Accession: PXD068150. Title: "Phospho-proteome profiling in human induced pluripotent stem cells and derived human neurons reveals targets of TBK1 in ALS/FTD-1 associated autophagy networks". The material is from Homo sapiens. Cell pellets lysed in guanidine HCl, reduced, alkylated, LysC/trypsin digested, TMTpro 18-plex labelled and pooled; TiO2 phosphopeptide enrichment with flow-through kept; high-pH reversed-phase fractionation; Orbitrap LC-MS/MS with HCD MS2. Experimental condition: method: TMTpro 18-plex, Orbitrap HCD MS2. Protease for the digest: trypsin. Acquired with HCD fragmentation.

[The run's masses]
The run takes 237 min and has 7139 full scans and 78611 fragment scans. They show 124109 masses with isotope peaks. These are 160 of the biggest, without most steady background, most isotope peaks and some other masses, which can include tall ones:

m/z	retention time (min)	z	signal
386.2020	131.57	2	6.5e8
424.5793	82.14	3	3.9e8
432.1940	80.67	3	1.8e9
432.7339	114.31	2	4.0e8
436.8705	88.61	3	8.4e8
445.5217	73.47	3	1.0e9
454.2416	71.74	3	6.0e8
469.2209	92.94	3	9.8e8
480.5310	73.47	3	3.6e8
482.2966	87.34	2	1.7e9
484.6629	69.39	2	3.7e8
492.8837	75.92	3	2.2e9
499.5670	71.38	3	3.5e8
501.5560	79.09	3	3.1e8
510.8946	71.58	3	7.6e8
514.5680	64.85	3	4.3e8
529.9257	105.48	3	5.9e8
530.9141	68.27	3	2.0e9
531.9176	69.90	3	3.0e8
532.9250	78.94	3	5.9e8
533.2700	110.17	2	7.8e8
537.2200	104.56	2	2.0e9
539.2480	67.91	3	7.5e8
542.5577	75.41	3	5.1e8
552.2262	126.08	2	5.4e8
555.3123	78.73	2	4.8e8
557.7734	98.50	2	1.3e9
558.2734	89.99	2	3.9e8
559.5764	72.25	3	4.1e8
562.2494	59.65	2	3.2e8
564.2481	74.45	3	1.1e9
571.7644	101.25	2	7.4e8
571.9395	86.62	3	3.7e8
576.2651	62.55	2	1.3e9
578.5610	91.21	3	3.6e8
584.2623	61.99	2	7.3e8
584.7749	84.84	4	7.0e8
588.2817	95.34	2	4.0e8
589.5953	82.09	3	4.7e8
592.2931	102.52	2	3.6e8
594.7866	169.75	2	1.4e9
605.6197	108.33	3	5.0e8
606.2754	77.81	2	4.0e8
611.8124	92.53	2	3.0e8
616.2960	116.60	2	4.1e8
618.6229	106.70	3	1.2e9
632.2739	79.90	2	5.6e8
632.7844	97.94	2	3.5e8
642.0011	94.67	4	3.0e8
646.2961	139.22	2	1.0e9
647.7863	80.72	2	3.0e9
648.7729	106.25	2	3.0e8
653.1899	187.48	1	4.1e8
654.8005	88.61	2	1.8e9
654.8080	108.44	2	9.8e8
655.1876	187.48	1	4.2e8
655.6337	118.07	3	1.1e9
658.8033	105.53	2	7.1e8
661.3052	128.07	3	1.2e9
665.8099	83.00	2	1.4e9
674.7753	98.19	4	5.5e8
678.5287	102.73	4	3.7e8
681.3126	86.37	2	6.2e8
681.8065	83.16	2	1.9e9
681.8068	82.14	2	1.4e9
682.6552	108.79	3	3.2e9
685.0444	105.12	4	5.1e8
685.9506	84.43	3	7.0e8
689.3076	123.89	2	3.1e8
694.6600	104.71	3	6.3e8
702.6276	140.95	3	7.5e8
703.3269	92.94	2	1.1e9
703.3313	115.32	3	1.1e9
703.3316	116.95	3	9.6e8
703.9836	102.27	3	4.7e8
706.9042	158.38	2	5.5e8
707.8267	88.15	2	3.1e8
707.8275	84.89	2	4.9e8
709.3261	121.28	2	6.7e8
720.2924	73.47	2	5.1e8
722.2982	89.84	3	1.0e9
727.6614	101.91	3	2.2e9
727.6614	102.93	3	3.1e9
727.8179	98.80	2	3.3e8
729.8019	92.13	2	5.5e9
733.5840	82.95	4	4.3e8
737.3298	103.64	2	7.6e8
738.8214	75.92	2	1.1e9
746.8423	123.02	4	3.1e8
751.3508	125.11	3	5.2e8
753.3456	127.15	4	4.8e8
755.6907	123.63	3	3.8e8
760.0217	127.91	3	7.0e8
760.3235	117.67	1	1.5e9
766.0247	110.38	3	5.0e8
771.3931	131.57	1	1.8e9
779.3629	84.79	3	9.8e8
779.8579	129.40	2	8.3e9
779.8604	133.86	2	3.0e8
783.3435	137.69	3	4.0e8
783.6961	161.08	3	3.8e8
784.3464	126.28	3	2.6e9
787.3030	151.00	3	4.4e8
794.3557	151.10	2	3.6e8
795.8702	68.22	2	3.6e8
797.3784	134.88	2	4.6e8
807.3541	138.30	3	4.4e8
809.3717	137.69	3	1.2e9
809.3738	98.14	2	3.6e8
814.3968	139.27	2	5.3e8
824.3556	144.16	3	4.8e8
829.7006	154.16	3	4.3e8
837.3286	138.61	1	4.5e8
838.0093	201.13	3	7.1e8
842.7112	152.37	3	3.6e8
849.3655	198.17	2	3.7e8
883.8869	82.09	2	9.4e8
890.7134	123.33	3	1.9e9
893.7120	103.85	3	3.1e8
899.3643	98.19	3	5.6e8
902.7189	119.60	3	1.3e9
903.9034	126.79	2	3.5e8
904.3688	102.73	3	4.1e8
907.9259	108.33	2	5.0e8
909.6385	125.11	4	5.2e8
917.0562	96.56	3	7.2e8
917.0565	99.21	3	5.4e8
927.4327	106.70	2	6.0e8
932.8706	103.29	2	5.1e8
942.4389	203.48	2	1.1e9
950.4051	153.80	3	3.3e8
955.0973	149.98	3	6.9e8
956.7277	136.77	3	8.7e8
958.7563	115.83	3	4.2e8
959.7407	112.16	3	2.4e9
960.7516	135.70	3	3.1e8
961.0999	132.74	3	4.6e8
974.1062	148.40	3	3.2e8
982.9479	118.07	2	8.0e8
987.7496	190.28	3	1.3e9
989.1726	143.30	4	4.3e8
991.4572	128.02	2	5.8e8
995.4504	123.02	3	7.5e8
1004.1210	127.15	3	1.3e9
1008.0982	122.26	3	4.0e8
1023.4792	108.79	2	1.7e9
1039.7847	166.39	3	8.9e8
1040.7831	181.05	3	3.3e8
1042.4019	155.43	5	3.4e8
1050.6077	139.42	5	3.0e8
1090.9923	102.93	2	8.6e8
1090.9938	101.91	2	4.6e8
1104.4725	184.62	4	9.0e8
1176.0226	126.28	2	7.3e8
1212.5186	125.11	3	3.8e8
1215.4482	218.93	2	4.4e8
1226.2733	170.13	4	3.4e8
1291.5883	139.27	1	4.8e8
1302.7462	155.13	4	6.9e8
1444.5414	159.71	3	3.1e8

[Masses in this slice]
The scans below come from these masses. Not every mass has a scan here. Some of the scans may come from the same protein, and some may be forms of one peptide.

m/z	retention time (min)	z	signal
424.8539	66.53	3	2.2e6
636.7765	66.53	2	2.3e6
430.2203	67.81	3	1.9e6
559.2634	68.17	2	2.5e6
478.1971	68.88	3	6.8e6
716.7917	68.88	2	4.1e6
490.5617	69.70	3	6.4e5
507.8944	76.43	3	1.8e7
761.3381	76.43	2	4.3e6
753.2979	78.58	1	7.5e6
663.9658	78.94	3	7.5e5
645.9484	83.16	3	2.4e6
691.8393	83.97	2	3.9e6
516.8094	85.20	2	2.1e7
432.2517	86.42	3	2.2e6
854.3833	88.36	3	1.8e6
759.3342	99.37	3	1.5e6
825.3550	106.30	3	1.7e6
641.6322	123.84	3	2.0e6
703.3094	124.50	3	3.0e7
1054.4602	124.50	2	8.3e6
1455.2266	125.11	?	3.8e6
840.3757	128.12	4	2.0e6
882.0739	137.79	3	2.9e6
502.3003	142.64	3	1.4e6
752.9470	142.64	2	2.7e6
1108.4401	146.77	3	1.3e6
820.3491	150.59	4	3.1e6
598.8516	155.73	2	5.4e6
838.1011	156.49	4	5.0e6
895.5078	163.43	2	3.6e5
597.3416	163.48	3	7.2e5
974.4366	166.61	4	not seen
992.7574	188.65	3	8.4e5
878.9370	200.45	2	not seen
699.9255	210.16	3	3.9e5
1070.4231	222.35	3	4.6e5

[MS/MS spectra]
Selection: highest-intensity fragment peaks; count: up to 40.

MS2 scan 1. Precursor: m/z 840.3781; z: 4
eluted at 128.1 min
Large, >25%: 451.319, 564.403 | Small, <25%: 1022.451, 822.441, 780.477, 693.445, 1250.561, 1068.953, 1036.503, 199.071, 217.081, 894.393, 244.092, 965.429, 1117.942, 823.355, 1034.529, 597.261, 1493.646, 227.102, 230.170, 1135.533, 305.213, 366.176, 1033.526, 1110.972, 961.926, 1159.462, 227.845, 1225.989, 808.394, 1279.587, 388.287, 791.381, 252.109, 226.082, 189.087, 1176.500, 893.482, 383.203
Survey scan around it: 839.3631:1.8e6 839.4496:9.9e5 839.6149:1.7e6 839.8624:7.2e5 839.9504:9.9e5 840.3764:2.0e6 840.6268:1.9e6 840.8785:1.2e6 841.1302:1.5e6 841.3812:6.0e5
Peak annotations:
451.319: y1
564.403: y2
693.445: y3
780.477: y4
597.261: b5
823.355: b7
894.393: b8
965.429: b9
1022.451: b10
1135.533: b11
1250.561: b12
1493.646: b14
1117.942: b20²⁺
1068.953: b20-H3PO4²⁺
1159.462: b21-H2O²⁺
1176.500: b22-H3PO4²⁺
189.087: DT-CO internal
199.071: DT-H2O internal
217.081: DT internal
227.102: PE internal
244.092: DQ internal
383.203: PER internal
305.213: whole tag
Shortlist:
- [Acetyl]-GDPERPEAAGLDQDERS[Phospho]SSDTNESEIK[TMTpro], moderate, 75%
- [Acetyl]-GDPERPEAAGLDQDERSS[Phospho]SDTNESEIK[TMTpro], very low, 15%
- [Acetyl]-GDPERPEAAGLDQDERSSS[Phospho]DTNESEIK[TMTpro], very low, 10%
Positional isomers that this scan does not fully resolve.

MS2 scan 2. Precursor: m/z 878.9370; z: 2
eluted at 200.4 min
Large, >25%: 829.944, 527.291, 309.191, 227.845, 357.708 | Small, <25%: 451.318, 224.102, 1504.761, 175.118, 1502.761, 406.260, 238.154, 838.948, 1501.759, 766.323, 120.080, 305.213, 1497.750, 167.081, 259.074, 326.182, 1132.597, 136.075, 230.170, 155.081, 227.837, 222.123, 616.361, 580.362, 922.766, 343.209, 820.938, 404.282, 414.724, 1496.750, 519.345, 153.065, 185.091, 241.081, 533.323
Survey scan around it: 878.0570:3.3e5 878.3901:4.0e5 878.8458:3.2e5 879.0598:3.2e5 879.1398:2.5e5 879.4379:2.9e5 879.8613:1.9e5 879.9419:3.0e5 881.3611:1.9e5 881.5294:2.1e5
Peak annotations:
175.118: y1
343.209: y3
527.291: y5
406.260: b1
519.345: b2
326.182: y3-NH3
1132.597: b7-H3PO4
829.944: precursor-H3PO4²⁺
120.080: F immonium
136.075: Y immonium
305.213: whole tag
Shortlist:
- [TMTpro]-TLYSFFS[Phospho]PSPAR, moderate, 70%
- [TMTpro]-TLYS[Phospho]FFSPSPAR, very low, 20%
Positional isomers that this scan does not fully resolve.

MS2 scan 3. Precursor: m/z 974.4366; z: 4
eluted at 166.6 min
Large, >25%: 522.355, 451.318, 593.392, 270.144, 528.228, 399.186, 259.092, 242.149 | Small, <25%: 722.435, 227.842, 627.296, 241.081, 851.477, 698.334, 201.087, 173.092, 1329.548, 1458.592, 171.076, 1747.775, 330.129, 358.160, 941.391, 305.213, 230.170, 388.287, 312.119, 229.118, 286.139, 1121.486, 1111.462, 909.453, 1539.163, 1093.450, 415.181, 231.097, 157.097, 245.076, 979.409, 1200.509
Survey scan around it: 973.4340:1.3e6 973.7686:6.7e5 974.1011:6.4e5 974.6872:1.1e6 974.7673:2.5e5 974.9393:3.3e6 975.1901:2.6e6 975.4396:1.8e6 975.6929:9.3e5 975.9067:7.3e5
Peak annotations:
451.318: y1
522.355: y2
593.392: y3
722.435: y4
851.477: y5
171.076: b2
270.144: b3
399.186: b4
528.228: b5
627.296: b6
698.334: b7
1747.775: b18-NH3
242.149: a3
157.097: GV internal
173.092: TA internal
201.087: AE internal
229.118: VE internal
231.097: EE-CO internal
241.081: EE-H2O internal
259.092: EE internal
286.139: GVE internal
312.119: AEE-H2O internal
330.129: AEE internal
358.160: VEE internal
415.181: GVEE internal
305.213: whole tag
Shortlist:
- [Acetyl]-AGVEEVAASGSHLNGDLDPDDREEGAAS[Phospho]TAEEAAK[TMTpro], very low, 30%
- [Acetyl]-AGVEEVAAS[Phospho]GSHLNGDLDPDDREEGAASTAEEAAK[TMTpro], very low, 25%
- [Acetyl]-AGVEEVAASGS[Phospho]HLNGDLDPDDREEGAASTAEEAAK[TMTpro], very low, 20%
- [Acetyl]-AGVEEVAASGSHLNGDLDPDDREEGAAST[Phospho]AEEAAK[TMTpro], very low, 15%
Positional isomers that this scan does not fully resolve.

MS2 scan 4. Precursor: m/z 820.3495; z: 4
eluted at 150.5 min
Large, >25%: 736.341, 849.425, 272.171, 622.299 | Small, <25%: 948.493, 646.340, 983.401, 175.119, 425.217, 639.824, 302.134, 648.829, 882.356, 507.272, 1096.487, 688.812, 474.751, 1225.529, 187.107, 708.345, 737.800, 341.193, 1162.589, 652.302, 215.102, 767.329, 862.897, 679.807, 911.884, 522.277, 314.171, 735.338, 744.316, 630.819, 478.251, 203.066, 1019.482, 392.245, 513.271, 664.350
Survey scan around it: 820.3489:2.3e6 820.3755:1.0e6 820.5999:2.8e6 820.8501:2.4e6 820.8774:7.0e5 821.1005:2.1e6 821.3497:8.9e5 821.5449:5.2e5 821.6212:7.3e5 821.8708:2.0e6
Peak annotations:
175.119: y1
272.171: y2
744.316: y6
392.245: b1
507.272: b2
622.299: b3
736.341: b4
849.425: b5
948.493: b6
1162.589: b8
341.193: y3-H3PO4
478.251: y4-H3PO4
646.340: y6-H3PO4
737.800: y13-H3PO4²⁺
708.345: a4
187.107: VS internal
215.102: VD internal
302.134: DVS internal
314.171: VVD internal
Shortlist:
- [TMTpro]-SDDNLVVDVSNEDPSS[Phospho]PRGS[Phospho]PAHS[Phospho]PR, low, 40%
- [TMTpro]-SDDNLVVDVSNEDPS[Phospho]S[Phospho]PRGSPAHS[Phospho]PR, low, 40%
- [TMTpro]-SDDNLVVDVSNEDPS[Phospho]SPRGS[Phospho]PAHS[Phospho]PR, very low, 10%
Positional isomers that this scan does not fully resolve.

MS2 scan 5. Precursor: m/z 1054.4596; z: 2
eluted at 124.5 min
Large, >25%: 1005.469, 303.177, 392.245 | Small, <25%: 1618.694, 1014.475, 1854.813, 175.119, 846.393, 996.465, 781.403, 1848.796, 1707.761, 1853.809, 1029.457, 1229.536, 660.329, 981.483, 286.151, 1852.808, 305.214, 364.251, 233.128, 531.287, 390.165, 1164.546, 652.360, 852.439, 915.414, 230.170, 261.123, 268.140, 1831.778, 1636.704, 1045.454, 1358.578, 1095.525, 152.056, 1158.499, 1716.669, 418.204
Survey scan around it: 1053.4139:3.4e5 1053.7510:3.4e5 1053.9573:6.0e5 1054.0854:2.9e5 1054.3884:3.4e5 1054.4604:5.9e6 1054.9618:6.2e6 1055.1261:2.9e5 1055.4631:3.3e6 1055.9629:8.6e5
Peak annotations:
175.119: y1
303.177: y2
418.204: y3
531.287: y4
660.329: y5
846.393: y7
1716.669: y14
392.245: b1
652.360: b3
781.403: b4
852.439: b5
981.483: b6
1095.525: b7
286.151: y2-NH3
915.414: y8-H3PO4
1029.457: y9-H3PO4
1158.499: y10-H3PO4
1229.536: y11-H3PO4
1358.578: y12-H3PO4
1618.694: y14-H3PO4
1164.546: b8-H3PO4
1707.761: b13-H3PO4
364.251: a1
1005.469: precursor-H3PO4²⁺
1045.454: precursor-H2O²⁺
233.128: PY-CO internal
261.123: PY internal
390.165: PYE internal
305.214: whole tag
Shortlist:
- [TMTpro]-SPYEAENS[Phospho]GEELDQR, very high, 99%

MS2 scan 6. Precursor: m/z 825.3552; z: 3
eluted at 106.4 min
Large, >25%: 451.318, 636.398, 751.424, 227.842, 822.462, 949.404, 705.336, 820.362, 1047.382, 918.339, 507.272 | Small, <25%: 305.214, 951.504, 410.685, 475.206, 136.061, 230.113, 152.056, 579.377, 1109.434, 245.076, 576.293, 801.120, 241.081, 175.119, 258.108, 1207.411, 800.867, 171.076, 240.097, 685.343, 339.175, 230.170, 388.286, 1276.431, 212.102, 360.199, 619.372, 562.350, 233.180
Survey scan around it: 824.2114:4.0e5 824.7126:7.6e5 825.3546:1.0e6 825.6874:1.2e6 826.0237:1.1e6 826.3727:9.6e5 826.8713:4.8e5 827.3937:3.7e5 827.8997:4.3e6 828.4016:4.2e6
Peak annotations:
451.318: y1
579.377: y2
636.398: y3
751.424: y4
822.462: y5
951.504: y6
507.272: b2
918.339: b5
1047.382: b6
1207.411: b7
562.350: y2-NH3
619.372: y3-NH3
576.293: b3-H3PO4
705.336: b4-H3PO4
820.362: b5-H3PO4
949.404: b6-H3PO4
1109.434: b7-H3PO4
1276.431: b8-H2O
212.102: TQ-H2O internal
230.113: TQ internal
240.097: QE-H2O internal
245.076: ED internal
258.108: QE internal
305.214: whole tag
Shortlist:
- [TMTpro]-SDS[Phospho]EDEC[Carbamidomethyl]STQEADGQK[TMTpro], high, 95%

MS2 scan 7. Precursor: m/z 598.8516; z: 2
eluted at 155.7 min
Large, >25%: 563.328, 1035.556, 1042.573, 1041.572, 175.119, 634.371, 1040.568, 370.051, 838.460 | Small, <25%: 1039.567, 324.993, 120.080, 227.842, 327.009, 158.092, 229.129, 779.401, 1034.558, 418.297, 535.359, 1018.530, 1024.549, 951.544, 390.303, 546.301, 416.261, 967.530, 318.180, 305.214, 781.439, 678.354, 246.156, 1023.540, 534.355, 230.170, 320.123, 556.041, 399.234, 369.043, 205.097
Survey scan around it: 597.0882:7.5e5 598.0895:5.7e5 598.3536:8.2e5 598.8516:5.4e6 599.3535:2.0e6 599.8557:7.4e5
Peak annotations:
175.119: y1
246.156: y2
416.261: y4
563.328: y5
678.354: y6
779.401: y7
418.297: b1
634.371: b3
781.439: b4
838.460: b5
951.544: b6
158.092: y1-NH3
229.129: y2-NH3
399.234: y4-NH3
546.301: y5-NH3
390.303: a1
205.097: FG internal
318.180: FGL internal
320.123: DFG internal
120.080: F immonium
305.214: whole tag
Shortlist:
- [TMTpro]-ITDFGLAR, very high, 99%

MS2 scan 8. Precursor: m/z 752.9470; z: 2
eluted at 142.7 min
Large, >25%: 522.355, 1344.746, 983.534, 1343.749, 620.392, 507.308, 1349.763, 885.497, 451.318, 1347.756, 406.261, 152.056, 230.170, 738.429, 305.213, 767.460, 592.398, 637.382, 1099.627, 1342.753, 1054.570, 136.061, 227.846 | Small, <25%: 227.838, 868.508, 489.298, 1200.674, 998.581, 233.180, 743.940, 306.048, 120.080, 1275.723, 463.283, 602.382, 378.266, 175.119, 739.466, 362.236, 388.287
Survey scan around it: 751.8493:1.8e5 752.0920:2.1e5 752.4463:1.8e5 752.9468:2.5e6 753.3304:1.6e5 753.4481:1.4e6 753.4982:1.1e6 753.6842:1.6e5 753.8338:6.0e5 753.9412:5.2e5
Peak annotations:
451.318: y1
522.355: y2
637.382: y3
738.429: y4
885.497: y5
998.581: y6
1099.627: y7
406.261: b1
507.308: b2
620.392: b3
767.460: b4
868.508: b5
983.534: b6
1054.570: b7
489.298: b2-H2O
602.382: b3-H2O
378.266: a1
592.398: a3
739.466: a4
743.940: precursor-H2O²⁺
120.080: F immonium
305.213: whole tag
Shortlist:
- [TMTpro]-TTIFTDAK[TMTpro], very high, 99%

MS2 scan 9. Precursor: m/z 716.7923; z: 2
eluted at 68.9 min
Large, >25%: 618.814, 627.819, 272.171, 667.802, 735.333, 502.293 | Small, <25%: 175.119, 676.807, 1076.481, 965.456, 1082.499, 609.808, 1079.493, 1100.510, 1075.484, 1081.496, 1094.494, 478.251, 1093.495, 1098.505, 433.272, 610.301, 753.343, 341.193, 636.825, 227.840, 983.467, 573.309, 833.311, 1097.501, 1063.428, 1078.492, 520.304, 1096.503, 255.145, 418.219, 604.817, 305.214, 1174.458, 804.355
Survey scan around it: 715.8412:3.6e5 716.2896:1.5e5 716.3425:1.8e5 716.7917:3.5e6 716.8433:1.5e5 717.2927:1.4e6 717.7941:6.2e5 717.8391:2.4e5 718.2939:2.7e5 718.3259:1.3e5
Peak annotations:
175.119: y1
272.171: y2
833.311: y6
433.272: b1
255.145: y2-NH3
341.193: y3-H3PO4
478.251: y4-H3PO4
735.333: y6-H3PO4
502.293: b2-H3PO4
1063.428: b6-H3PO4
667.802: precursor-H3PO4²⁺
305.214: whole tag
Shortlist:
- [TMTpro]-QS[Phospho]PC[Carbamidomethyl]HS[Phospho]PR, very high, 99%

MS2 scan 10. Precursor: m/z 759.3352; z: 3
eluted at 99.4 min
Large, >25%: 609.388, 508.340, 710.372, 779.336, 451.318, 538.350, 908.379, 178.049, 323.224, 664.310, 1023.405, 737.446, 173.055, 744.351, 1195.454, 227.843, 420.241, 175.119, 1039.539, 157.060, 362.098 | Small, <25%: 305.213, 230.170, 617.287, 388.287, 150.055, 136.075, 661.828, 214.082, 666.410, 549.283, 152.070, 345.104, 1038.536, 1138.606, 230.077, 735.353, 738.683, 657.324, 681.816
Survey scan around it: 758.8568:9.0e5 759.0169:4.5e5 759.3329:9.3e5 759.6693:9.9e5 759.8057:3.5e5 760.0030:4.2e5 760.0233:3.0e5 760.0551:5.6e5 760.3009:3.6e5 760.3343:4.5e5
Peak annotations:
451.318: y1
508.340: y2
609.388: y3
737.446: y5
420.241: b1
549.283: b2
664.310: b3
779.336: b4
908.379: b5
1023.405: b6
1195.454: b8
173.055: DG internal
230.077: GDG internal
345.104: DGDG internal
305.213: whole tag
Shortlist:
- [TMTpro]-DEDDEDGDGDGDGATGK[TMTpro], very high, 99%

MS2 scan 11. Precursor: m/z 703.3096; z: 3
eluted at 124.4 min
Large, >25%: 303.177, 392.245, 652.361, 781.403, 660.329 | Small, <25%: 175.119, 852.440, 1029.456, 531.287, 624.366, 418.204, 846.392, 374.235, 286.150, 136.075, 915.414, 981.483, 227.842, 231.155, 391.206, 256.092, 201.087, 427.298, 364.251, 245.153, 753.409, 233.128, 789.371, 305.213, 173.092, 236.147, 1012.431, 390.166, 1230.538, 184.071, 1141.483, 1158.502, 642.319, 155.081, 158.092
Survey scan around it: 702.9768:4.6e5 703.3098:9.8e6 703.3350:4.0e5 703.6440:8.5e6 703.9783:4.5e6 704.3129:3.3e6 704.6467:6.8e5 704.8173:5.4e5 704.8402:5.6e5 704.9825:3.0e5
The same neutral mass as scan 5, at another charge and at about the same time. Shared peaks include scan 5's b5, b6, y1, y2, y3, y4, y5 and y7.
Peak annotations:
175.119: y1
303.177: y2
418.204: y3
531.287: y4
660.329: y5
789.371: y6
846.392: y7
392.245: b1
652.361: b3
781.403: b4
852.440: b5
981.483: b6
158.092: y1-NH3
286.150: y2-NH3
642.319: y5-H2O
915.414: y8-H3PO4
1029.456: y9-H3PO4
1158.502: y10-H3PO4
364.251: a1
624.366: a3
753.409: a4
173.092: EA-CO internal
201.087: EA internal
390.166: PYE internal
136.075: Y immonium
305.213: whole tag
Shortlist:
- [TMTpro]-SPYEAENS[Phospho]GEELDQR, very high, 99%

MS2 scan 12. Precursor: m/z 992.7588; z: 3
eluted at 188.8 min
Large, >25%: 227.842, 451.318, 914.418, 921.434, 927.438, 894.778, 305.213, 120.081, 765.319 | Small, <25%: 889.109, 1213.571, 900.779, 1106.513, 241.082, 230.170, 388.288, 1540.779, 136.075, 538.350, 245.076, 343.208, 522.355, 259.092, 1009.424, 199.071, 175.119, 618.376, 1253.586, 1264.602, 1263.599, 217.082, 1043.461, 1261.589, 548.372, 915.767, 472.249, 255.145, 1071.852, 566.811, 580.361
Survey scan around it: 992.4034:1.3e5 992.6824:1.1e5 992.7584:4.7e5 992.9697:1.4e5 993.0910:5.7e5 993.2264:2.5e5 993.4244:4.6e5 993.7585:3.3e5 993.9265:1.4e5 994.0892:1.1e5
Peak annotations:
175.119: y1
343.208: y3
472.249: y4
914.418: y8
1043.461: y9
1213.571: y11
1540.779: y14
255.145: y2-NH3
305.213: whole tag
Shortlist:
- [TMTpro]-S[Phospho]S[Phospho]STRS[Phospho]GGGDLTLGLEPSEEEAPR, very low, 10%
- [TMTpro]-S[Phospho]SS[Phospho]TRS[Phospho]GGGDLTLGLEPSEEEAPR, very low, 10%
- [TMTpro]-SS[Phospho]S[Phospho]TRS[Phospho]GGGDLTLGLEPSEEEAPR, very low, 10%
- [TMTpro]-S[Phospho]S[Phospho]S[Phospho]TRSGGGDLTLGLEPSEEEAPR, very low, 10%
Positional isomers that this scan does not fully resolve.

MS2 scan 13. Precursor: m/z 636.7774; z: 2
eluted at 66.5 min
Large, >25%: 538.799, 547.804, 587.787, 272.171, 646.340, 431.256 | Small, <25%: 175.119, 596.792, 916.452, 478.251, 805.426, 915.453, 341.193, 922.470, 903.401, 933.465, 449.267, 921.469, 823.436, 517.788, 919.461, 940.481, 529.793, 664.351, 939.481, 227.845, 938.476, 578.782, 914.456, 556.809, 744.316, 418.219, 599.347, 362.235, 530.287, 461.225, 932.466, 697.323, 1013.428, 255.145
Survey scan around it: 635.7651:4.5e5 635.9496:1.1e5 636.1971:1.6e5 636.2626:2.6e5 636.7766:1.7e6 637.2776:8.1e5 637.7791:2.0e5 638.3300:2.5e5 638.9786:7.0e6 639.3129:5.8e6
Peak annotations:
175.119: y1
272.171: y2
744.316: y6
362.235: b1
697.323: b4
255.145: y2-NH3
341.193: y3-H3PO4
478.251: y4-H3PO4
646.340: y6-H3PO4
431.256: b2-H3PO4
599.347: b4-H3PO4
903.401: b6-H3PO4
587.787: precursor-H3PO4²⁺
Shortlist:
- [TMTpro]-GS[Phospho]PAHS[Phospho]PR, very high, 99%

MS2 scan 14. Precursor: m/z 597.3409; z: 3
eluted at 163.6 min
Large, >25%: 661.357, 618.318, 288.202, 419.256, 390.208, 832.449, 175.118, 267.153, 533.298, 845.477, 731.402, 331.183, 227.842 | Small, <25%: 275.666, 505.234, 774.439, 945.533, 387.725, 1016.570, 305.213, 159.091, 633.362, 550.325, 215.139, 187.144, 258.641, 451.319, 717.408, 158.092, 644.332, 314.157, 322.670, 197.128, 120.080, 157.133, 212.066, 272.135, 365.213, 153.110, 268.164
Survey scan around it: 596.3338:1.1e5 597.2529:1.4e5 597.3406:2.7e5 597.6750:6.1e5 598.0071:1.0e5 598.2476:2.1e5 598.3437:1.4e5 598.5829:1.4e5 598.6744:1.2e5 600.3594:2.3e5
Peak annotations:
175.118: y1
390.208: y3
505.234: y4
618.318: y5
731.402: y6
832.449: y7
945.533: y8
1016.570: y9
419.256: b1
533.298: b2
661.357: b3
774.439: b4
845.477: b5
158.092: y1-NH3
272.135: y2-NH3
644.332: b3-NH3
633.362: a3
187.144: LT-CO internal
197.128: LT-H2O internal
215.139: LT internal
305.213: whole tag
Shortlist:
- [TMTpro]-NNQLALTLIDTNR, very high, 99%

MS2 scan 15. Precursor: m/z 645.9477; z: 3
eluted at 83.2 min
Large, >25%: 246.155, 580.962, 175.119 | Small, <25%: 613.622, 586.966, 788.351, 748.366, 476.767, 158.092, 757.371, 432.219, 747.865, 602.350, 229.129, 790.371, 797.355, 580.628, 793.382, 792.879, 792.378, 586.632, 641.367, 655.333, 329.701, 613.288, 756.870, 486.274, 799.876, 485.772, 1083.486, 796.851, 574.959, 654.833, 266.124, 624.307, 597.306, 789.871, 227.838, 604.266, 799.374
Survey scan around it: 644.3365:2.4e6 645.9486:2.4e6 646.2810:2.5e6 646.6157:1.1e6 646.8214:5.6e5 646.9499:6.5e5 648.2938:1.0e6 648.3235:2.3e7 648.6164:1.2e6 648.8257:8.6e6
Peak annotations:
175.119: y1
246.155: y2
432.219: y4
604.266: y6
788.351: y8
158.092: y1-NH3
229.129: y2-NH3
329.701: b4-H3PO4²⁺
796.851: b13-H3PO4²⁺
613.288: precursor-H3PO4³⁺
Shortlist:
- [TMTpro]-AGS[Phospho]RPQS[Phospho]PSGDADAR, high, 85%

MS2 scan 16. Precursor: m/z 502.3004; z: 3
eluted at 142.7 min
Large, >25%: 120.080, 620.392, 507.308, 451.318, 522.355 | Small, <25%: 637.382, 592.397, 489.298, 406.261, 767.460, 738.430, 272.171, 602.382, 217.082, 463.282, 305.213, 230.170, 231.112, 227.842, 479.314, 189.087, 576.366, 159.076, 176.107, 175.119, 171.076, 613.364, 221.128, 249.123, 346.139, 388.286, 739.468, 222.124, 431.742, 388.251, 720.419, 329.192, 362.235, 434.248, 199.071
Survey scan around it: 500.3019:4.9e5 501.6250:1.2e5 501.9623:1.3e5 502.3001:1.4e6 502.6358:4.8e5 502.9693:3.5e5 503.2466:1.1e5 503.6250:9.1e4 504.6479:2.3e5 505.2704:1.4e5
The same neutral mass as scan 8, at another charge and at about the same time. Recurring here: scan 8's b1, b2, b3, b4, y1, y2, y3 and y4.
Peak annotations:
451.318: y1
522.355: y2
637.382: y3
738.430: y4
406.261: b1
507.308: b2
620.392: b3
767.460: b4
720.419: y4-H2O
434.248: y5-H2O²⁺
489.298: b2-H2O
602.382: b3-H2O
479.314: a2
592.397: a3
739.468: a4
189.087: TD-CO internal
199.071: TD-H2O internal
217.082: TD internal
221.128: FT-CO internal
231.112: FT-H2O internal
249.123: FT internal
120.080: F immonium
305.213: whole tag
Shortlist:
- [TMTpro]-TTIFTDAK[TMTpro], very high, 99%

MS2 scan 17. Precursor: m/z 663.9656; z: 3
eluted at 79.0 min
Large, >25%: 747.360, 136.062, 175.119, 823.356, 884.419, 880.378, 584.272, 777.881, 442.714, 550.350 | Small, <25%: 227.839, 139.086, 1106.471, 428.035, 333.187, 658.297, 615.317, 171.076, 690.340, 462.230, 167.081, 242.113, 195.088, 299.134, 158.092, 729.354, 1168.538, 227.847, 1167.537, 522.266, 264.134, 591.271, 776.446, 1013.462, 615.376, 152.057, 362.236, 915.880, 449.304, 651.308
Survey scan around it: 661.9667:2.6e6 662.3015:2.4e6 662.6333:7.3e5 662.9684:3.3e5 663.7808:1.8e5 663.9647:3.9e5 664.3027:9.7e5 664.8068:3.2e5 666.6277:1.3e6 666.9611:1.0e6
Peak annotations:
175.119: y1
333.187: y3
462.230: y4
591.271: y5
690.340: y6
747.360: y7
884.419: y8
442.714: y8²⁺
1013.462: y9
1167.537: y11
584.272: y11²⁺
362.236: b1
522.266: b2
651.308: b3
823.356: b5
880.378: b6
1106.471: b8
158.092: y1-NH3
729.354: y7-H2O
658.297: precursor-NH3³⁺
195.088: HG internal
1168.538: y11 isotope
Shortlist:
- [TMTpro]-GC[Carbamidomethyl]EGDGPEHGVEEGTR, very high, 99%

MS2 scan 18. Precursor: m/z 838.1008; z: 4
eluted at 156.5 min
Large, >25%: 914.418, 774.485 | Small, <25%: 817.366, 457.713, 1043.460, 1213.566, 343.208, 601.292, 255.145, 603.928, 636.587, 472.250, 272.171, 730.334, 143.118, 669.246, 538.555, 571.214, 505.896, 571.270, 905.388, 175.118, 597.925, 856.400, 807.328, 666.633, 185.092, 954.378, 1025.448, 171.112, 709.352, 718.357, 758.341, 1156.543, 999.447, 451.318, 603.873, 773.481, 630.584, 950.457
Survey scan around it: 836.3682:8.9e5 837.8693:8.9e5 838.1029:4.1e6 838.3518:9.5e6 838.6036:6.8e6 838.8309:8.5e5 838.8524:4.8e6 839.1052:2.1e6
Peak annotations:
175.118: y1
272.171: y2
343.208: y3
472.250: y4
601.292: y5
730.334: y6
817.366: y7
914.418: y8
457.713: y8²⁺
1043.460: y9
1156.543: y10
1213.566: y11
603.873: b12³⁺
255.145: y2-NH3
1025.448: y9-H2O
143.118: LG-CO internal
171.112: LG internal
185.092: PS internal
Shortlist:
- [TMTpro]-HRS[Phospho]S[Phospho]S[Phospho]TRS[Phospho]GGGDLTLGLEPSEEEAPR, very low, 10%
- [TMTpro]-HRS[Phospho]SS[Phospho]TRS[Phospho]GGGDLT[Phospho]LGLEPSEEEAPR, very low, 5%
- [TMTpro]-HRS[Phospho]S[Phospho]STRS[Phospho]GGGDLT[Phospho]LGLEPSEEEAPR, very low, 5%
- [TMTpro]-HRS[Phospho]SS[Phospho]T[Phospho]RS[Phospho]GGGDLTLGLEPSEEEAPR, very low, 5%
Positional isomers that this scan does not fully resolve.

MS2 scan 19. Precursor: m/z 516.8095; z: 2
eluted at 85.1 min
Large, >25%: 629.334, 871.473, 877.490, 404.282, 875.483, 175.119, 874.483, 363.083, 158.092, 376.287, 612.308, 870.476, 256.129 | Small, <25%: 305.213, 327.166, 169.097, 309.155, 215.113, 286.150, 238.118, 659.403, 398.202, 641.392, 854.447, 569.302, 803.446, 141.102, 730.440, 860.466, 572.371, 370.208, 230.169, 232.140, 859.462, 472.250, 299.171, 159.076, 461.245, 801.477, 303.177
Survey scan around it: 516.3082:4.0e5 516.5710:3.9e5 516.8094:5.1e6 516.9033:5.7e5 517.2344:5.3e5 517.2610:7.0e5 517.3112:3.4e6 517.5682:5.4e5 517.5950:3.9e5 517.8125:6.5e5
Peak annotations:
175.119: y1
232.140: y2
303.177: y3
461.245: y5
629.334: y7
404.282: b1
572.371: b3
659.403: b4
730.440: b5
801.477: b6
158.092: y1-NH3
215.113: y2-NH3
286.150: y3-NH3
612.308: y7-NH3
641.392: b4-H2O
376.287: a1
141.102: PA-CO internal
159.076: AS internal
169.097: PA internal
238.118: PAS-H2O internal
256.129: PAS internal
327.166: PASA internal
398.202: PASAA internal
305.213: whole tag
Shortlist:
- [TMTpro]-VPASAAGR, very high, 99%

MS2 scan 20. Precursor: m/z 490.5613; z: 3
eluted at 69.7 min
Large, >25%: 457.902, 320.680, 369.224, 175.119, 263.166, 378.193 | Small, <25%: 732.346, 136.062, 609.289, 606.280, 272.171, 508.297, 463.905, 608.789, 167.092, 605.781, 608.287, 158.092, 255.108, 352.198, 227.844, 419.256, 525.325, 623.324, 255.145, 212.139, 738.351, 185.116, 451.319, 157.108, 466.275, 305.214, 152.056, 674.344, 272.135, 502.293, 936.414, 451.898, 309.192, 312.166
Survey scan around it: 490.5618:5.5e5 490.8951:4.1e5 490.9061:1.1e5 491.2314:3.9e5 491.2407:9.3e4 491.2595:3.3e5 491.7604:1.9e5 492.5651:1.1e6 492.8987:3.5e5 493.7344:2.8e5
Peak annotations:
175.119: y1
272.171: y2
369.224: y3
185.116: y3²⁺
525.325: y4
263.166: y4²⁺
320.680: y5²⁺
378.193: y6²⁺
419.256: b1
157.108: y1-H2O
158.092: y1-NH3
255.145: y2-NH3
352.198: y3-NH3
508.297: y4-NH3
623.324: y5-NH3
312.166: y5-NH3²⁺
738.351: y6-NH3
502.293: b2-H3PO4
732.346: b4-H3PO4
457.902: precursor-H3PO4³⁺
272.135: DR internal
305.214: whole tag
Shortlist:
- [TMTpro]-NT[Phospho]DDDRPPR, very high, 99%

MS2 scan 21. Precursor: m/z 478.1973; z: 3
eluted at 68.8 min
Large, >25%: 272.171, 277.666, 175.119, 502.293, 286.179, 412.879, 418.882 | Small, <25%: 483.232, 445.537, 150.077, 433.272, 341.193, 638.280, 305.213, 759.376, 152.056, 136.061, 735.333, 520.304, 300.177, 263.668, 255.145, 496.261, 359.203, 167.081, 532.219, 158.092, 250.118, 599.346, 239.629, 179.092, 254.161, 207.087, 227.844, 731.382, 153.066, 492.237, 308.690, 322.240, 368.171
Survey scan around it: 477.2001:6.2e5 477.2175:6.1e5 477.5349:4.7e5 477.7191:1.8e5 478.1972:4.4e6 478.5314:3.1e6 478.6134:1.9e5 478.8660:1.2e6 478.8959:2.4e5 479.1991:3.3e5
Same neutral mass as scan 9, at another charge and at about the same time. The peaks in common include that scan's b1, y1 and y2.
Peak annotations:
175.119: y1
272.171: y2
433.272: b1
158.092: y1-NH3
254.161: y2-H2O
255.145: y2-NH3
341.193: y3-H3PO4
239.629: y4-H3PO4²⁺
638.280: y5-H3PO4
735.333: y6-H3PO4
368.171: y6-H3PO4²⁺
502.293: b2-H3PO4
599.346: b3-H3PO4
759.376: b4-H3PO4
532.219: b6-H3PO4²⁺
445.537: precursor-H3PO4³⁺
305.213: whole tag
Shortlist:
- [TMTpro]-QS[Phospho]PC[Carbamidomethyl]HS[Phospho]PR, very high, 99%

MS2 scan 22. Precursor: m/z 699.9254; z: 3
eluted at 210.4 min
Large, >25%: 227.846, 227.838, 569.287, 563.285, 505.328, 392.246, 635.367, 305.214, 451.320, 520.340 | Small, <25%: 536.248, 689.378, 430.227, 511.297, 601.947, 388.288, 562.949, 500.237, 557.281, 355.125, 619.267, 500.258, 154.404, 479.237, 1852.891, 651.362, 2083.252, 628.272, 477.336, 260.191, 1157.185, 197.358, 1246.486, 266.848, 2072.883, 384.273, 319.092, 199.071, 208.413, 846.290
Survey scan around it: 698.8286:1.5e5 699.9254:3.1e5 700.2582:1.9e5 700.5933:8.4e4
Peak annotations: nothing assigned
Shortlist: no peptide assigned

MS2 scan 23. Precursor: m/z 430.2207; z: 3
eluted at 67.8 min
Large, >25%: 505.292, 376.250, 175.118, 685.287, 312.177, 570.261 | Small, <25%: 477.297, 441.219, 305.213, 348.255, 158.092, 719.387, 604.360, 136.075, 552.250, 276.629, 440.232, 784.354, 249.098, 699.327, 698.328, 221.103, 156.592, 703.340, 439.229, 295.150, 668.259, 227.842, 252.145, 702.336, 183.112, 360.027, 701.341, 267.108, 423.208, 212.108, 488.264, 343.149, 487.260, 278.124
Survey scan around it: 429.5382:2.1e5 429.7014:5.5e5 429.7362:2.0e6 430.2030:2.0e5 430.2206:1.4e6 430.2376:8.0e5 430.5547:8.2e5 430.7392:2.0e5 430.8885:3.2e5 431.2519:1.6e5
Peak annotations:
175.118: y1
312.177: y2
156.592: y2²⁺
441.219: y3
570.261: y4
685.287: y5
343.149: y5²⁺
784.354: y6
376.250: b1
505.292: b2
604.360: b3
719.387: b4
158.092: y1-NH3
295.150: y2-NH3
423.208: y3-H2O
212.108: y3-H2O²⁺
552.250: y4-H2O
276.629: y4-H2O²⁺
668.259: y5-NH3
348.255: a1
477.297: a2
249.098: EH-H2O internal
267.108: EH internal
305.213: whole tag
Shortlist:
- [TMTpro]-AEVDEEHR, very high, 99%

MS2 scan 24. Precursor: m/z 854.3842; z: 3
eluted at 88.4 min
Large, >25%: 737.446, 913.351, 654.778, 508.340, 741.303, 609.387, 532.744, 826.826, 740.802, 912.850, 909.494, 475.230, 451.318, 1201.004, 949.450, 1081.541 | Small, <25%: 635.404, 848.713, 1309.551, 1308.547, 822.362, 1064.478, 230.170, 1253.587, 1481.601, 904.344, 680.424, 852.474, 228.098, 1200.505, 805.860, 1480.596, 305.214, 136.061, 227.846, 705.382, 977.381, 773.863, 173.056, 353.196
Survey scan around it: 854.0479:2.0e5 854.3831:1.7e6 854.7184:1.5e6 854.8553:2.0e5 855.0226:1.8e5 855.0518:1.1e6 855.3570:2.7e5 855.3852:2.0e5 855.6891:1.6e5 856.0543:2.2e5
Compared with scan 10, this peptide measures about 285.15 Da heavier. Shared peaks include scan 10's y1, y2, y3 and y5. Shifted by that mass: that scan's b1 to 705.382 (b3 here), b3 to 949.450 (b5 here), b4 to 1064.478 (b6 here), b6 to 1308.547 (b8 here), b8 to 1480.596 (b10 here).
Peak annotations:
451.318: y1
508.340: y2
609.387: y3
680.424: y4
737.446: y5
852.474: y6
909.494: y7
1081.541: y9
1253.587: y11
705.382: b3
353.196: b3²⁺
949.450: b5
475.230: b5²⁺
1064.478: b6
532.744: b6²⁺
1308.547: b8
654.778: b8²⁺
1480.596: b10
740.802: b10²⁺
826.826: b12²⁺
912.850: b14²⁺
977.381: y17-H2O²⁺
904.344: b14-NH3²⁺
848.713: precursor-NH3³⁺
173.056: DG internal
305.214: whole tag
741.303: b10²⁺ isotope
913.351: b14²⁺ isotope
1309.551: b8 isotope
1481.601: b10 isotope
Shortlist:
- [TMTpro]-ERDEDDEDGDGDGDGATGK[TMTpro], very high, 98%

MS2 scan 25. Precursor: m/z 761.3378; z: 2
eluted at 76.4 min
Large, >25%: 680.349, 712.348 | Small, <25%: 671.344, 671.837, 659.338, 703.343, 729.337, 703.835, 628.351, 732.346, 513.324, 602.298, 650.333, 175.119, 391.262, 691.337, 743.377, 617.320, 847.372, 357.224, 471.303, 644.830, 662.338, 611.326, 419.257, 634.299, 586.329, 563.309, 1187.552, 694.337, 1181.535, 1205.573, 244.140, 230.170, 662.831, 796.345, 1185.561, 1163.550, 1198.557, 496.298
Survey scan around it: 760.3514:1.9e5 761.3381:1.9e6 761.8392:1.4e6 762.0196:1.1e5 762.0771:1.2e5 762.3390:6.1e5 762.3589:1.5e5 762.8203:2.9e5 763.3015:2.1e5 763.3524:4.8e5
Peak annotations:
175.119: y1
419.257: b1
796.345: b4
244.140: y2-H3PO4
357.224: y3-H3PO4
513.324: y4-H3PO4
628.351: y5-H3PO4
743.377: y6-H3PO4
617.320: b3-CH4SO
732.346: b4-CH4SO
847.372: b5-CH4SO
1163.550: b7-NH3
391.262: a1
712.348: precursor-H3PO4²⁺
729.337: precursor-CH4SO²⁺
Shortlist:
- [TMTpro]-NM[Oxidation]DDDRLS[Phospho]R, very high, 99%

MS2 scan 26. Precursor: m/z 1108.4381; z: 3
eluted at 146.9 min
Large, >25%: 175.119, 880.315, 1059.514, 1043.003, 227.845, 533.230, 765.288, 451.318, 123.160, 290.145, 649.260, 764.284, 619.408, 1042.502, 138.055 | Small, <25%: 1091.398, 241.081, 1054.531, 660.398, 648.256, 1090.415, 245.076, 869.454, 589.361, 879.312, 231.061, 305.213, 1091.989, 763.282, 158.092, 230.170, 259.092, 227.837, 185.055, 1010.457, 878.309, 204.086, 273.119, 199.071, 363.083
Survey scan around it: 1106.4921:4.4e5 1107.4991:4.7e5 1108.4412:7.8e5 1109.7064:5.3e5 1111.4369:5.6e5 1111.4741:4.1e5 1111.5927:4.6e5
Peak annotations:
451.318: y1
869.454: y5
1054.531: y7
305.213: whole tag
Shortlist:
- [TMTpro]-ERDS[Phospho]ELS[Phospho]DTDS[Phospho]GC[Carbamidomethyl]C[Carbamidomethyl]LGQSESDK[TMTpro], very low, 15%
- [TMTpro]-ERDS[Phospho]ELS[Phospho]DT[Phospho]DSGC[Carbamidomethyl]C[Carbamidomethyl]LGQSESDK[TMTpro], very low, 15%
- [TMTpro]-ERDSELS[Phospho]DT[Phospho]DS[Phospho]GC[Carbamidomethyl]C[Carbamidomethyl]LGQSESDK[TMTpro], very low, 15%
- [TMTpro]-ERDS[Phospho]ELSDT[Phospho]DS[Phospho]GC[Carbamidomethyl]C[Carbamidomethyl]LGQSESDK[TMTpro], very low, 10%
Positional isomers that this scan does not fully resolve.

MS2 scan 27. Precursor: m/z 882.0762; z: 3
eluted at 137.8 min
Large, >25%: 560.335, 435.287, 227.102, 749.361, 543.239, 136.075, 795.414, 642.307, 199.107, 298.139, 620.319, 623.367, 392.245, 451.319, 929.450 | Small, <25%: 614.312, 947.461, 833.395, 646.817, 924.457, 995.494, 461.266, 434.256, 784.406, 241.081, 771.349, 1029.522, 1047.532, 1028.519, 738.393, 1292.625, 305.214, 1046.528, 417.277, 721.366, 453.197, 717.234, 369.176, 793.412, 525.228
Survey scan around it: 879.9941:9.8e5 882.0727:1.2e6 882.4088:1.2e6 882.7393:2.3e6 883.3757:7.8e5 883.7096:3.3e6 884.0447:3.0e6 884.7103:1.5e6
Peak annotations:
451.319: y1
623.367: y3
738.393: y4
795.414: y5
924.457: y6
995.494: y7
1292.625: y10
646.817: y10²⁺
392.245: b1
543.239: b2
642.307: b3
771.349: b4
721.366: y4-NH3
525.228: b2-H2O
614.312: a3
298.139: PEA internal
369.176: PEAA internal
453.197: EPEP internal
305.214: whole tag
Shortlist:
- [TMTpro]-SC[Trioxidation]VEEPEPEPEAAEGDGDK[TMTpro], high, 90%

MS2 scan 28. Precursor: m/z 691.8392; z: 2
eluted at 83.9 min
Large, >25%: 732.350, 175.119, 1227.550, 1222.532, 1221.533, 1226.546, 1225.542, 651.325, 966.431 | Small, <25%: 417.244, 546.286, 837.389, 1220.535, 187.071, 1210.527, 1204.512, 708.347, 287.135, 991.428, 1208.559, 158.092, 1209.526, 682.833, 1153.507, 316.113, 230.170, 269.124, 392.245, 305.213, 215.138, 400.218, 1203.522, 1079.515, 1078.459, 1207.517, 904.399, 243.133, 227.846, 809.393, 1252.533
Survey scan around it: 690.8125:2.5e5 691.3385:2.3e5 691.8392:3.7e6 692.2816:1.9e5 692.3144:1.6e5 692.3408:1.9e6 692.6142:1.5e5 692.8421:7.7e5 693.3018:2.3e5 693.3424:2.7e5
Peak annotations:
175.119: y1
417.244: y3
546.286: y4
732.350: y6
904.399: y8
991.428: y9
392.245: b1
651.325: b4
708.347: b5
837.389: b6
966.431: b7
1079.515: b8
1208.559: b9
158.092: y1-NH3
287.135: y2-NH3
400.218: y3-NH3
809.393: a6
682.833: precursor-H2O²⁺
187.071: GE internal
215.138: EL-CO internal
243.133: EL internal
316.113: GEE internal
305.213: whole tag
Shortlist:
- [TMTpro]-SSGDGEELER, very high, 99%

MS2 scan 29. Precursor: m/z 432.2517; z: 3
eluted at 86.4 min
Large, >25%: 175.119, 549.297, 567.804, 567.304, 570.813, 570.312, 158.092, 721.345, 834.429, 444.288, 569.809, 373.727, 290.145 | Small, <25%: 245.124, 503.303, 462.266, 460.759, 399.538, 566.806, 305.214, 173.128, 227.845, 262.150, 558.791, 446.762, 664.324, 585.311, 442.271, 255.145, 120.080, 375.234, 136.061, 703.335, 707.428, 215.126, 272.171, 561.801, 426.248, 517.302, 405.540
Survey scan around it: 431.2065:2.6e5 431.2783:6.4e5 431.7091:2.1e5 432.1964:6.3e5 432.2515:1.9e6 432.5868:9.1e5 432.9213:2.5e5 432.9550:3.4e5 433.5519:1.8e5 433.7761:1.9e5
Peak annotations:
175.119: y1
262.150: y2
375.234: y3
462.266: y4
549.297: y5
664.324: y6
721.345: y7
834.429: y8
373.727: b4²⁺
460.759: b6²⁺
517.302: b7²⁺
158.092: y1-NH3
245.124: y2-NH3
703.335: y7-H2O
426.248: precursor-H2O³⁺
305.214: whole tag
Shortlist:
- [TMTpro]-RLGDSSLSR, very high, 99%

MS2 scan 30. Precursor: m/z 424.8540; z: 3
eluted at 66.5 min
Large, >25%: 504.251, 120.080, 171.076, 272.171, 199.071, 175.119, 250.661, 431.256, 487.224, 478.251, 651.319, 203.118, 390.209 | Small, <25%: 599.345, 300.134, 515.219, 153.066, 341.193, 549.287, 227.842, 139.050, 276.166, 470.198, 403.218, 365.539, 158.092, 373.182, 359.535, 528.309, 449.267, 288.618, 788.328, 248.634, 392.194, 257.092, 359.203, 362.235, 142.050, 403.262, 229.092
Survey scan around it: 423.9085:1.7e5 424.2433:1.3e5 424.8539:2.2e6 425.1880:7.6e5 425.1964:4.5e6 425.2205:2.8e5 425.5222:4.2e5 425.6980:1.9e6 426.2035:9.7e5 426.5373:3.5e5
The same neutral mass as scan 13, in a different charge state and at about the same time. Shared peaks include that scan's b1, y1 and y2.
Peak annotations:
175.119: y1
272.171: y2
288.618: y4²⁺
362.235: b1
158.092: y1-NH3
341.193: y3-H3PO4
478.251: y4-H3PO4
549.287: y5-H3PO4
431.256: b2-H3PO4
528.309: b3-H3PO4
599.345: b4-H3PO4
392.194: precursor-H3PO4³⁺
Shortlist:
- [TMTpro]-GS[Phospho]PAHS[Phospho]PR, very high, 99%

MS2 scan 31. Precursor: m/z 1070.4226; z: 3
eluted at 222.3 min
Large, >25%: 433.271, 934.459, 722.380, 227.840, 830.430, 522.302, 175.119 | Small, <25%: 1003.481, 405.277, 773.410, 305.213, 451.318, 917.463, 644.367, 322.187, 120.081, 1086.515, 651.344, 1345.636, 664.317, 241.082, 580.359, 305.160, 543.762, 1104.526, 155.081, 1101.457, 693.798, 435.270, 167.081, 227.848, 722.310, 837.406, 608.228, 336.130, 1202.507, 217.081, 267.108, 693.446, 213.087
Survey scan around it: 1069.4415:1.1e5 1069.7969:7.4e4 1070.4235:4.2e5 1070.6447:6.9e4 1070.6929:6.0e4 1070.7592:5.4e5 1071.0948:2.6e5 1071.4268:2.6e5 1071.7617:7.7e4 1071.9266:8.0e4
Peak annotations:
175.119: y1
322.187: y2
435.270: y3
522.302: y4
651.344: y5
722.380: y6
837.406: y7
934.459: y8
1101.457: y9
1202.507: y10
693.798: y12²⁺
722.310: y13²⁺
433.271: b1
644.367: b3
773.410: b4
830.430: b5
917.463: b6
305.160: y2-NH3
1003.481: y9-H3PO4
1104.526: y10-H3PO4
1345.636: y13-H3PO4
405.277: a1
155.081: GP internal
213.087: PD internal
217.081: ES internal
120.081: F immonium
305.213: whole tag
Shortlist:
- [TMTpro]-QPNEGSS[Phospho]S[Phospho]QEEEGPSTS[Phospho]PDAESLFR, high, 85%

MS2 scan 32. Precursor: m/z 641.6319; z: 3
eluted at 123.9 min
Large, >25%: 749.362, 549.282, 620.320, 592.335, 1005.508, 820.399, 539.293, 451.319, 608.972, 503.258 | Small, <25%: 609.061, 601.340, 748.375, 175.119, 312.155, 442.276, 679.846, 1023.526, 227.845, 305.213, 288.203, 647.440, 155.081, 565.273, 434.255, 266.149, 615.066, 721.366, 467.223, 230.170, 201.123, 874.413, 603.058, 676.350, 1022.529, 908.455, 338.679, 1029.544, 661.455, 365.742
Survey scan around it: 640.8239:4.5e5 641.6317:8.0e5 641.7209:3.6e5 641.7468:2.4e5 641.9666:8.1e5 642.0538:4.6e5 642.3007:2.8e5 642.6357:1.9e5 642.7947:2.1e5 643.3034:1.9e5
Peak annotations:
434.255: b1
549.282: b2
620.320: b3
749.362: b4
820.399: b5
679.846: b10²⁺
748.375: b11²⁺
201.123: y2-H3PO4
467.223: y4-H3PO4
908.455: y8-H3PO4
1005.508: y9-H3PO4
503.258: y9-H3PO4²⁺
721.366: a4
608.972: precursor-H3PO4³⁺
155.081: PG internal
539.293: PGIRD internal
676.350: PGIRDH internal
305.213: whole tag
Shortlist:
- [TMTpro]-EDAEAPGIRDHES[Phospho]L, very high, 99%

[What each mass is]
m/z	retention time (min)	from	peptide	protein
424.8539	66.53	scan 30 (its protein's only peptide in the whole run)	[TMTpro]-GS[Phospho]PAHS[Phospho]PR	TLE4 (rests on one peptide)
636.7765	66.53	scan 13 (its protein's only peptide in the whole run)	[TMTpro]-GS[Phospho]PAHS[Phospho]PR	TLE4 (rests on one peptide)
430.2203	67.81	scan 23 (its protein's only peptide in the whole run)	[TMTpro]-AEVDEEHR	BLOC1S5 (rests on one peptide)
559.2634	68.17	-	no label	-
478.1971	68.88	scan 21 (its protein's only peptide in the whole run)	[TMTpro]-QS[Phospho]PC[Carbamidomethyl]HS[Phospho]PR	NFATC3 (rests on one peptide)
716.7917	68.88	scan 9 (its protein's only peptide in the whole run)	[TMTpro]-QS[Phospho]PC[Carbamidomethyl]HS[Phospho]PR	NFATC3 (rests on one peptide)
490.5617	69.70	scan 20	[TMTpro]-NT[Phospho]DDDRPPR	EIF3A
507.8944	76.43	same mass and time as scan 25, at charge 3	[TMTpro]-NM[Oxidation]DDDRLS[Phospho]R	EIF3A
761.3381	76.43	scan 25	[TMTpro]-NM[Oxidation]DDDRLS[Phospho]R	EIF3A
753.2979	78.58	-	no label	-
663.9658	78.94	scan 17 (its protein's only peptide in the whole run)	[TMTpro]-GC[Carbamidomethyl]EGDGPEHGVEEGTR	SHROOM3 (rests on one peptide)
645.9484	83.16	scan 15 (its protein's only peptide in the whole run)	[TMTpro]-AGS[Phospho]RPQS[Phospho]PSGDADAR	KBTBD11 (rests on one peptide)
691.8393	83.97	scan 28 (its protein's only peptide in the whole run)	[TMTpro]-SSGDGEELER	SLC35A5 (rests on one peptide)
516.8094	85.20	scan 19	[TMTpro]-VPASAAGR	IGF2BP1
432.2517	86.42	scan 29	[TMTpro]-RLGDSSLSR	EIF3A
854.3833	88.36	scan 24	[TMTpro]-ERDEDDEDGDGDGDGATGK[TMTpro]	METAP2
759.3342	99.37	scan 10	[TMTpro]-DEDDEDGDGDGDGATGK[TMTpro]	METAP2
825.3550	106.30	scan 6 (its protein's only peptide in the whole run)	[TMTpro]-SDS[Phospho]EDEC[Carbamidomethyl]STQEADGQK[TMTpro]	PI4KAP2 (or a close relative) (rests on one peptide)
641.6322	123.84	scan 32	[TMTpro]-EDAEAPGIRDHES[Phospho]L	HDGF
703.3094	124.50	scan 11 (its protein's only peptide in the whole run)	[TMTpro]-SPYEAENS[Phospho]GEELDQR	MYNN (rests on one peptide)
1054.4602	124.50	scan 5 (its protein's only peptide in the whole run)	[TMTpro]-SPYEAENS[Phospho]GEELDQR	MYNN (rests on one peptide)
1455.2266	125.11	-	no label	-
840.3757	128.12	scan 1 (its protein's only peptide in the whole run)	[Acetyl]-GDPERPEAAGLDQDERS[Phospho]SSDTNESEIK[TMTpro] (site uncertain)	RRM2B (rests on one peptide)
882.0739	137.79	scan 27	[TMTpro]-SC[Trioxidation]VEEPEPEPEAAEGDGDK[TMTpro]	HDGF
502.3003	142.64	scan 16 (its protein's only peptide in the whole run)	[TMTpro]-TTIFTDAK[TMTpro]	ELOB (rests on one peptide)
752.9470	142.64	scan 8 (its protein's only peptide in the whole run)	[TMTpro]-TTIFTDAK[TMTpro]	ELOB (rests on one peptide)
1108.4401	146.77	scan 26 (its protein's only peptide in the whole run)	[TMTpro]-ERDS[Phospho]ELS[Phospho]DTDS[Phospho]GC[Carbamidomethyl]C[Carbamidomethyl]LGQSESDK[TMTpro] (only a guess)	UHRF1, if the peptide is right (rests on one peptide)
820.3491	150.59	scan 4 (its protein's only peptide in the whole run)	[TMTpro]-SDDNLVVDVSNEDPSS[Phospho]PRGS[Phospho]PAHS[Phospho]PR (site uncertain)	TLE4 (rests on one peptide)
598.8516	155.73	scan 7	[TMTpro]-ITDFGLAR	ERBB2 (or a close relative)
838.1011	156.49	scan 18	[TMTpro]-HRS[Phospho]S[Phospho]S[Phospho]TRS[Phospho]GGGDLTLGLEPSEEEAPR (only a guess)	ERBB2, if the peptide is right
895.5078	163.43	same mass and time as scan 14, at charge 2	[TMTpro]-NNQLALTLIDTNR	ERBB2
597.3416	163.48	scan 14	[TMTpro]-NNQLALTLIDTNR	ERBB2
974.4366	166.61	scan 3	[Acetyl]-AGVEEVAASGSHLNGDLDPDDREEGAAS[Phospho]TAEEAAK[TMTpro] (site uncertain)	METAP2
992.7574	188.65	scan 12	[TMTpro]-S[Phospho]S[Phospho]STRS[Phospho]GGGDLTLGLEPSEEEAPR (only a guess)	ERBB2, if the peptide is right
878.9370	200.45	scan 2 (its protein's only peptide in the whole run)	[TMTpro]-TLYSFFS[Phospho]PSPAR (site uncertain)	UNG (rests on one peptide)
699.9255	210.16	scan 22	no label	-
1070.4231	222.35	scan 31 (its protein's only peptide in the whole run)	[TMTpro]-QPNEGSS[Phospho]S[Phospho]QEEEGPSTS[Phospho]PDAESLFR	MAGEA4 (rests on one peptide)

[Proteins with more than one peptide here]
- Scans 3, 10 and 24: 3 peptides of Methionine aminopeptidase 2 (METAP2, P50579). These scans cover residues 2-36 and 80-98 of its 478 residues.
- Scans 4, 13 and 30: 2 peptides of Transducin-like enhancer protein 4 (TLE4, Q04727). These scans cover residues 250-275 of its 773 residues.
- Scans 7 and 14: 2 peptides of Receptor tyrosine-protein kinase erbB-2 (ERBB2, P04626). These scans cover residues 176-188 and 861-868 of its 1255 residues. 1 of the peptides could also come from a close relative. Scans 12 and 18 may belong here too.
- Scans 20, 25 and 29: 3 peptides of Eukaryotic translation initiation factor 3 subunit A (EIF3A, Q14152). These scans cover residues 877-885, 991-999 and 1142-1150 of its 1382 residues.
- Scans 27 and 32: 2 peptides of Hepatoma-derived growth factor (HDGF, P51858). These scans cover residues 107-125 and 227-240 of its 240 residues.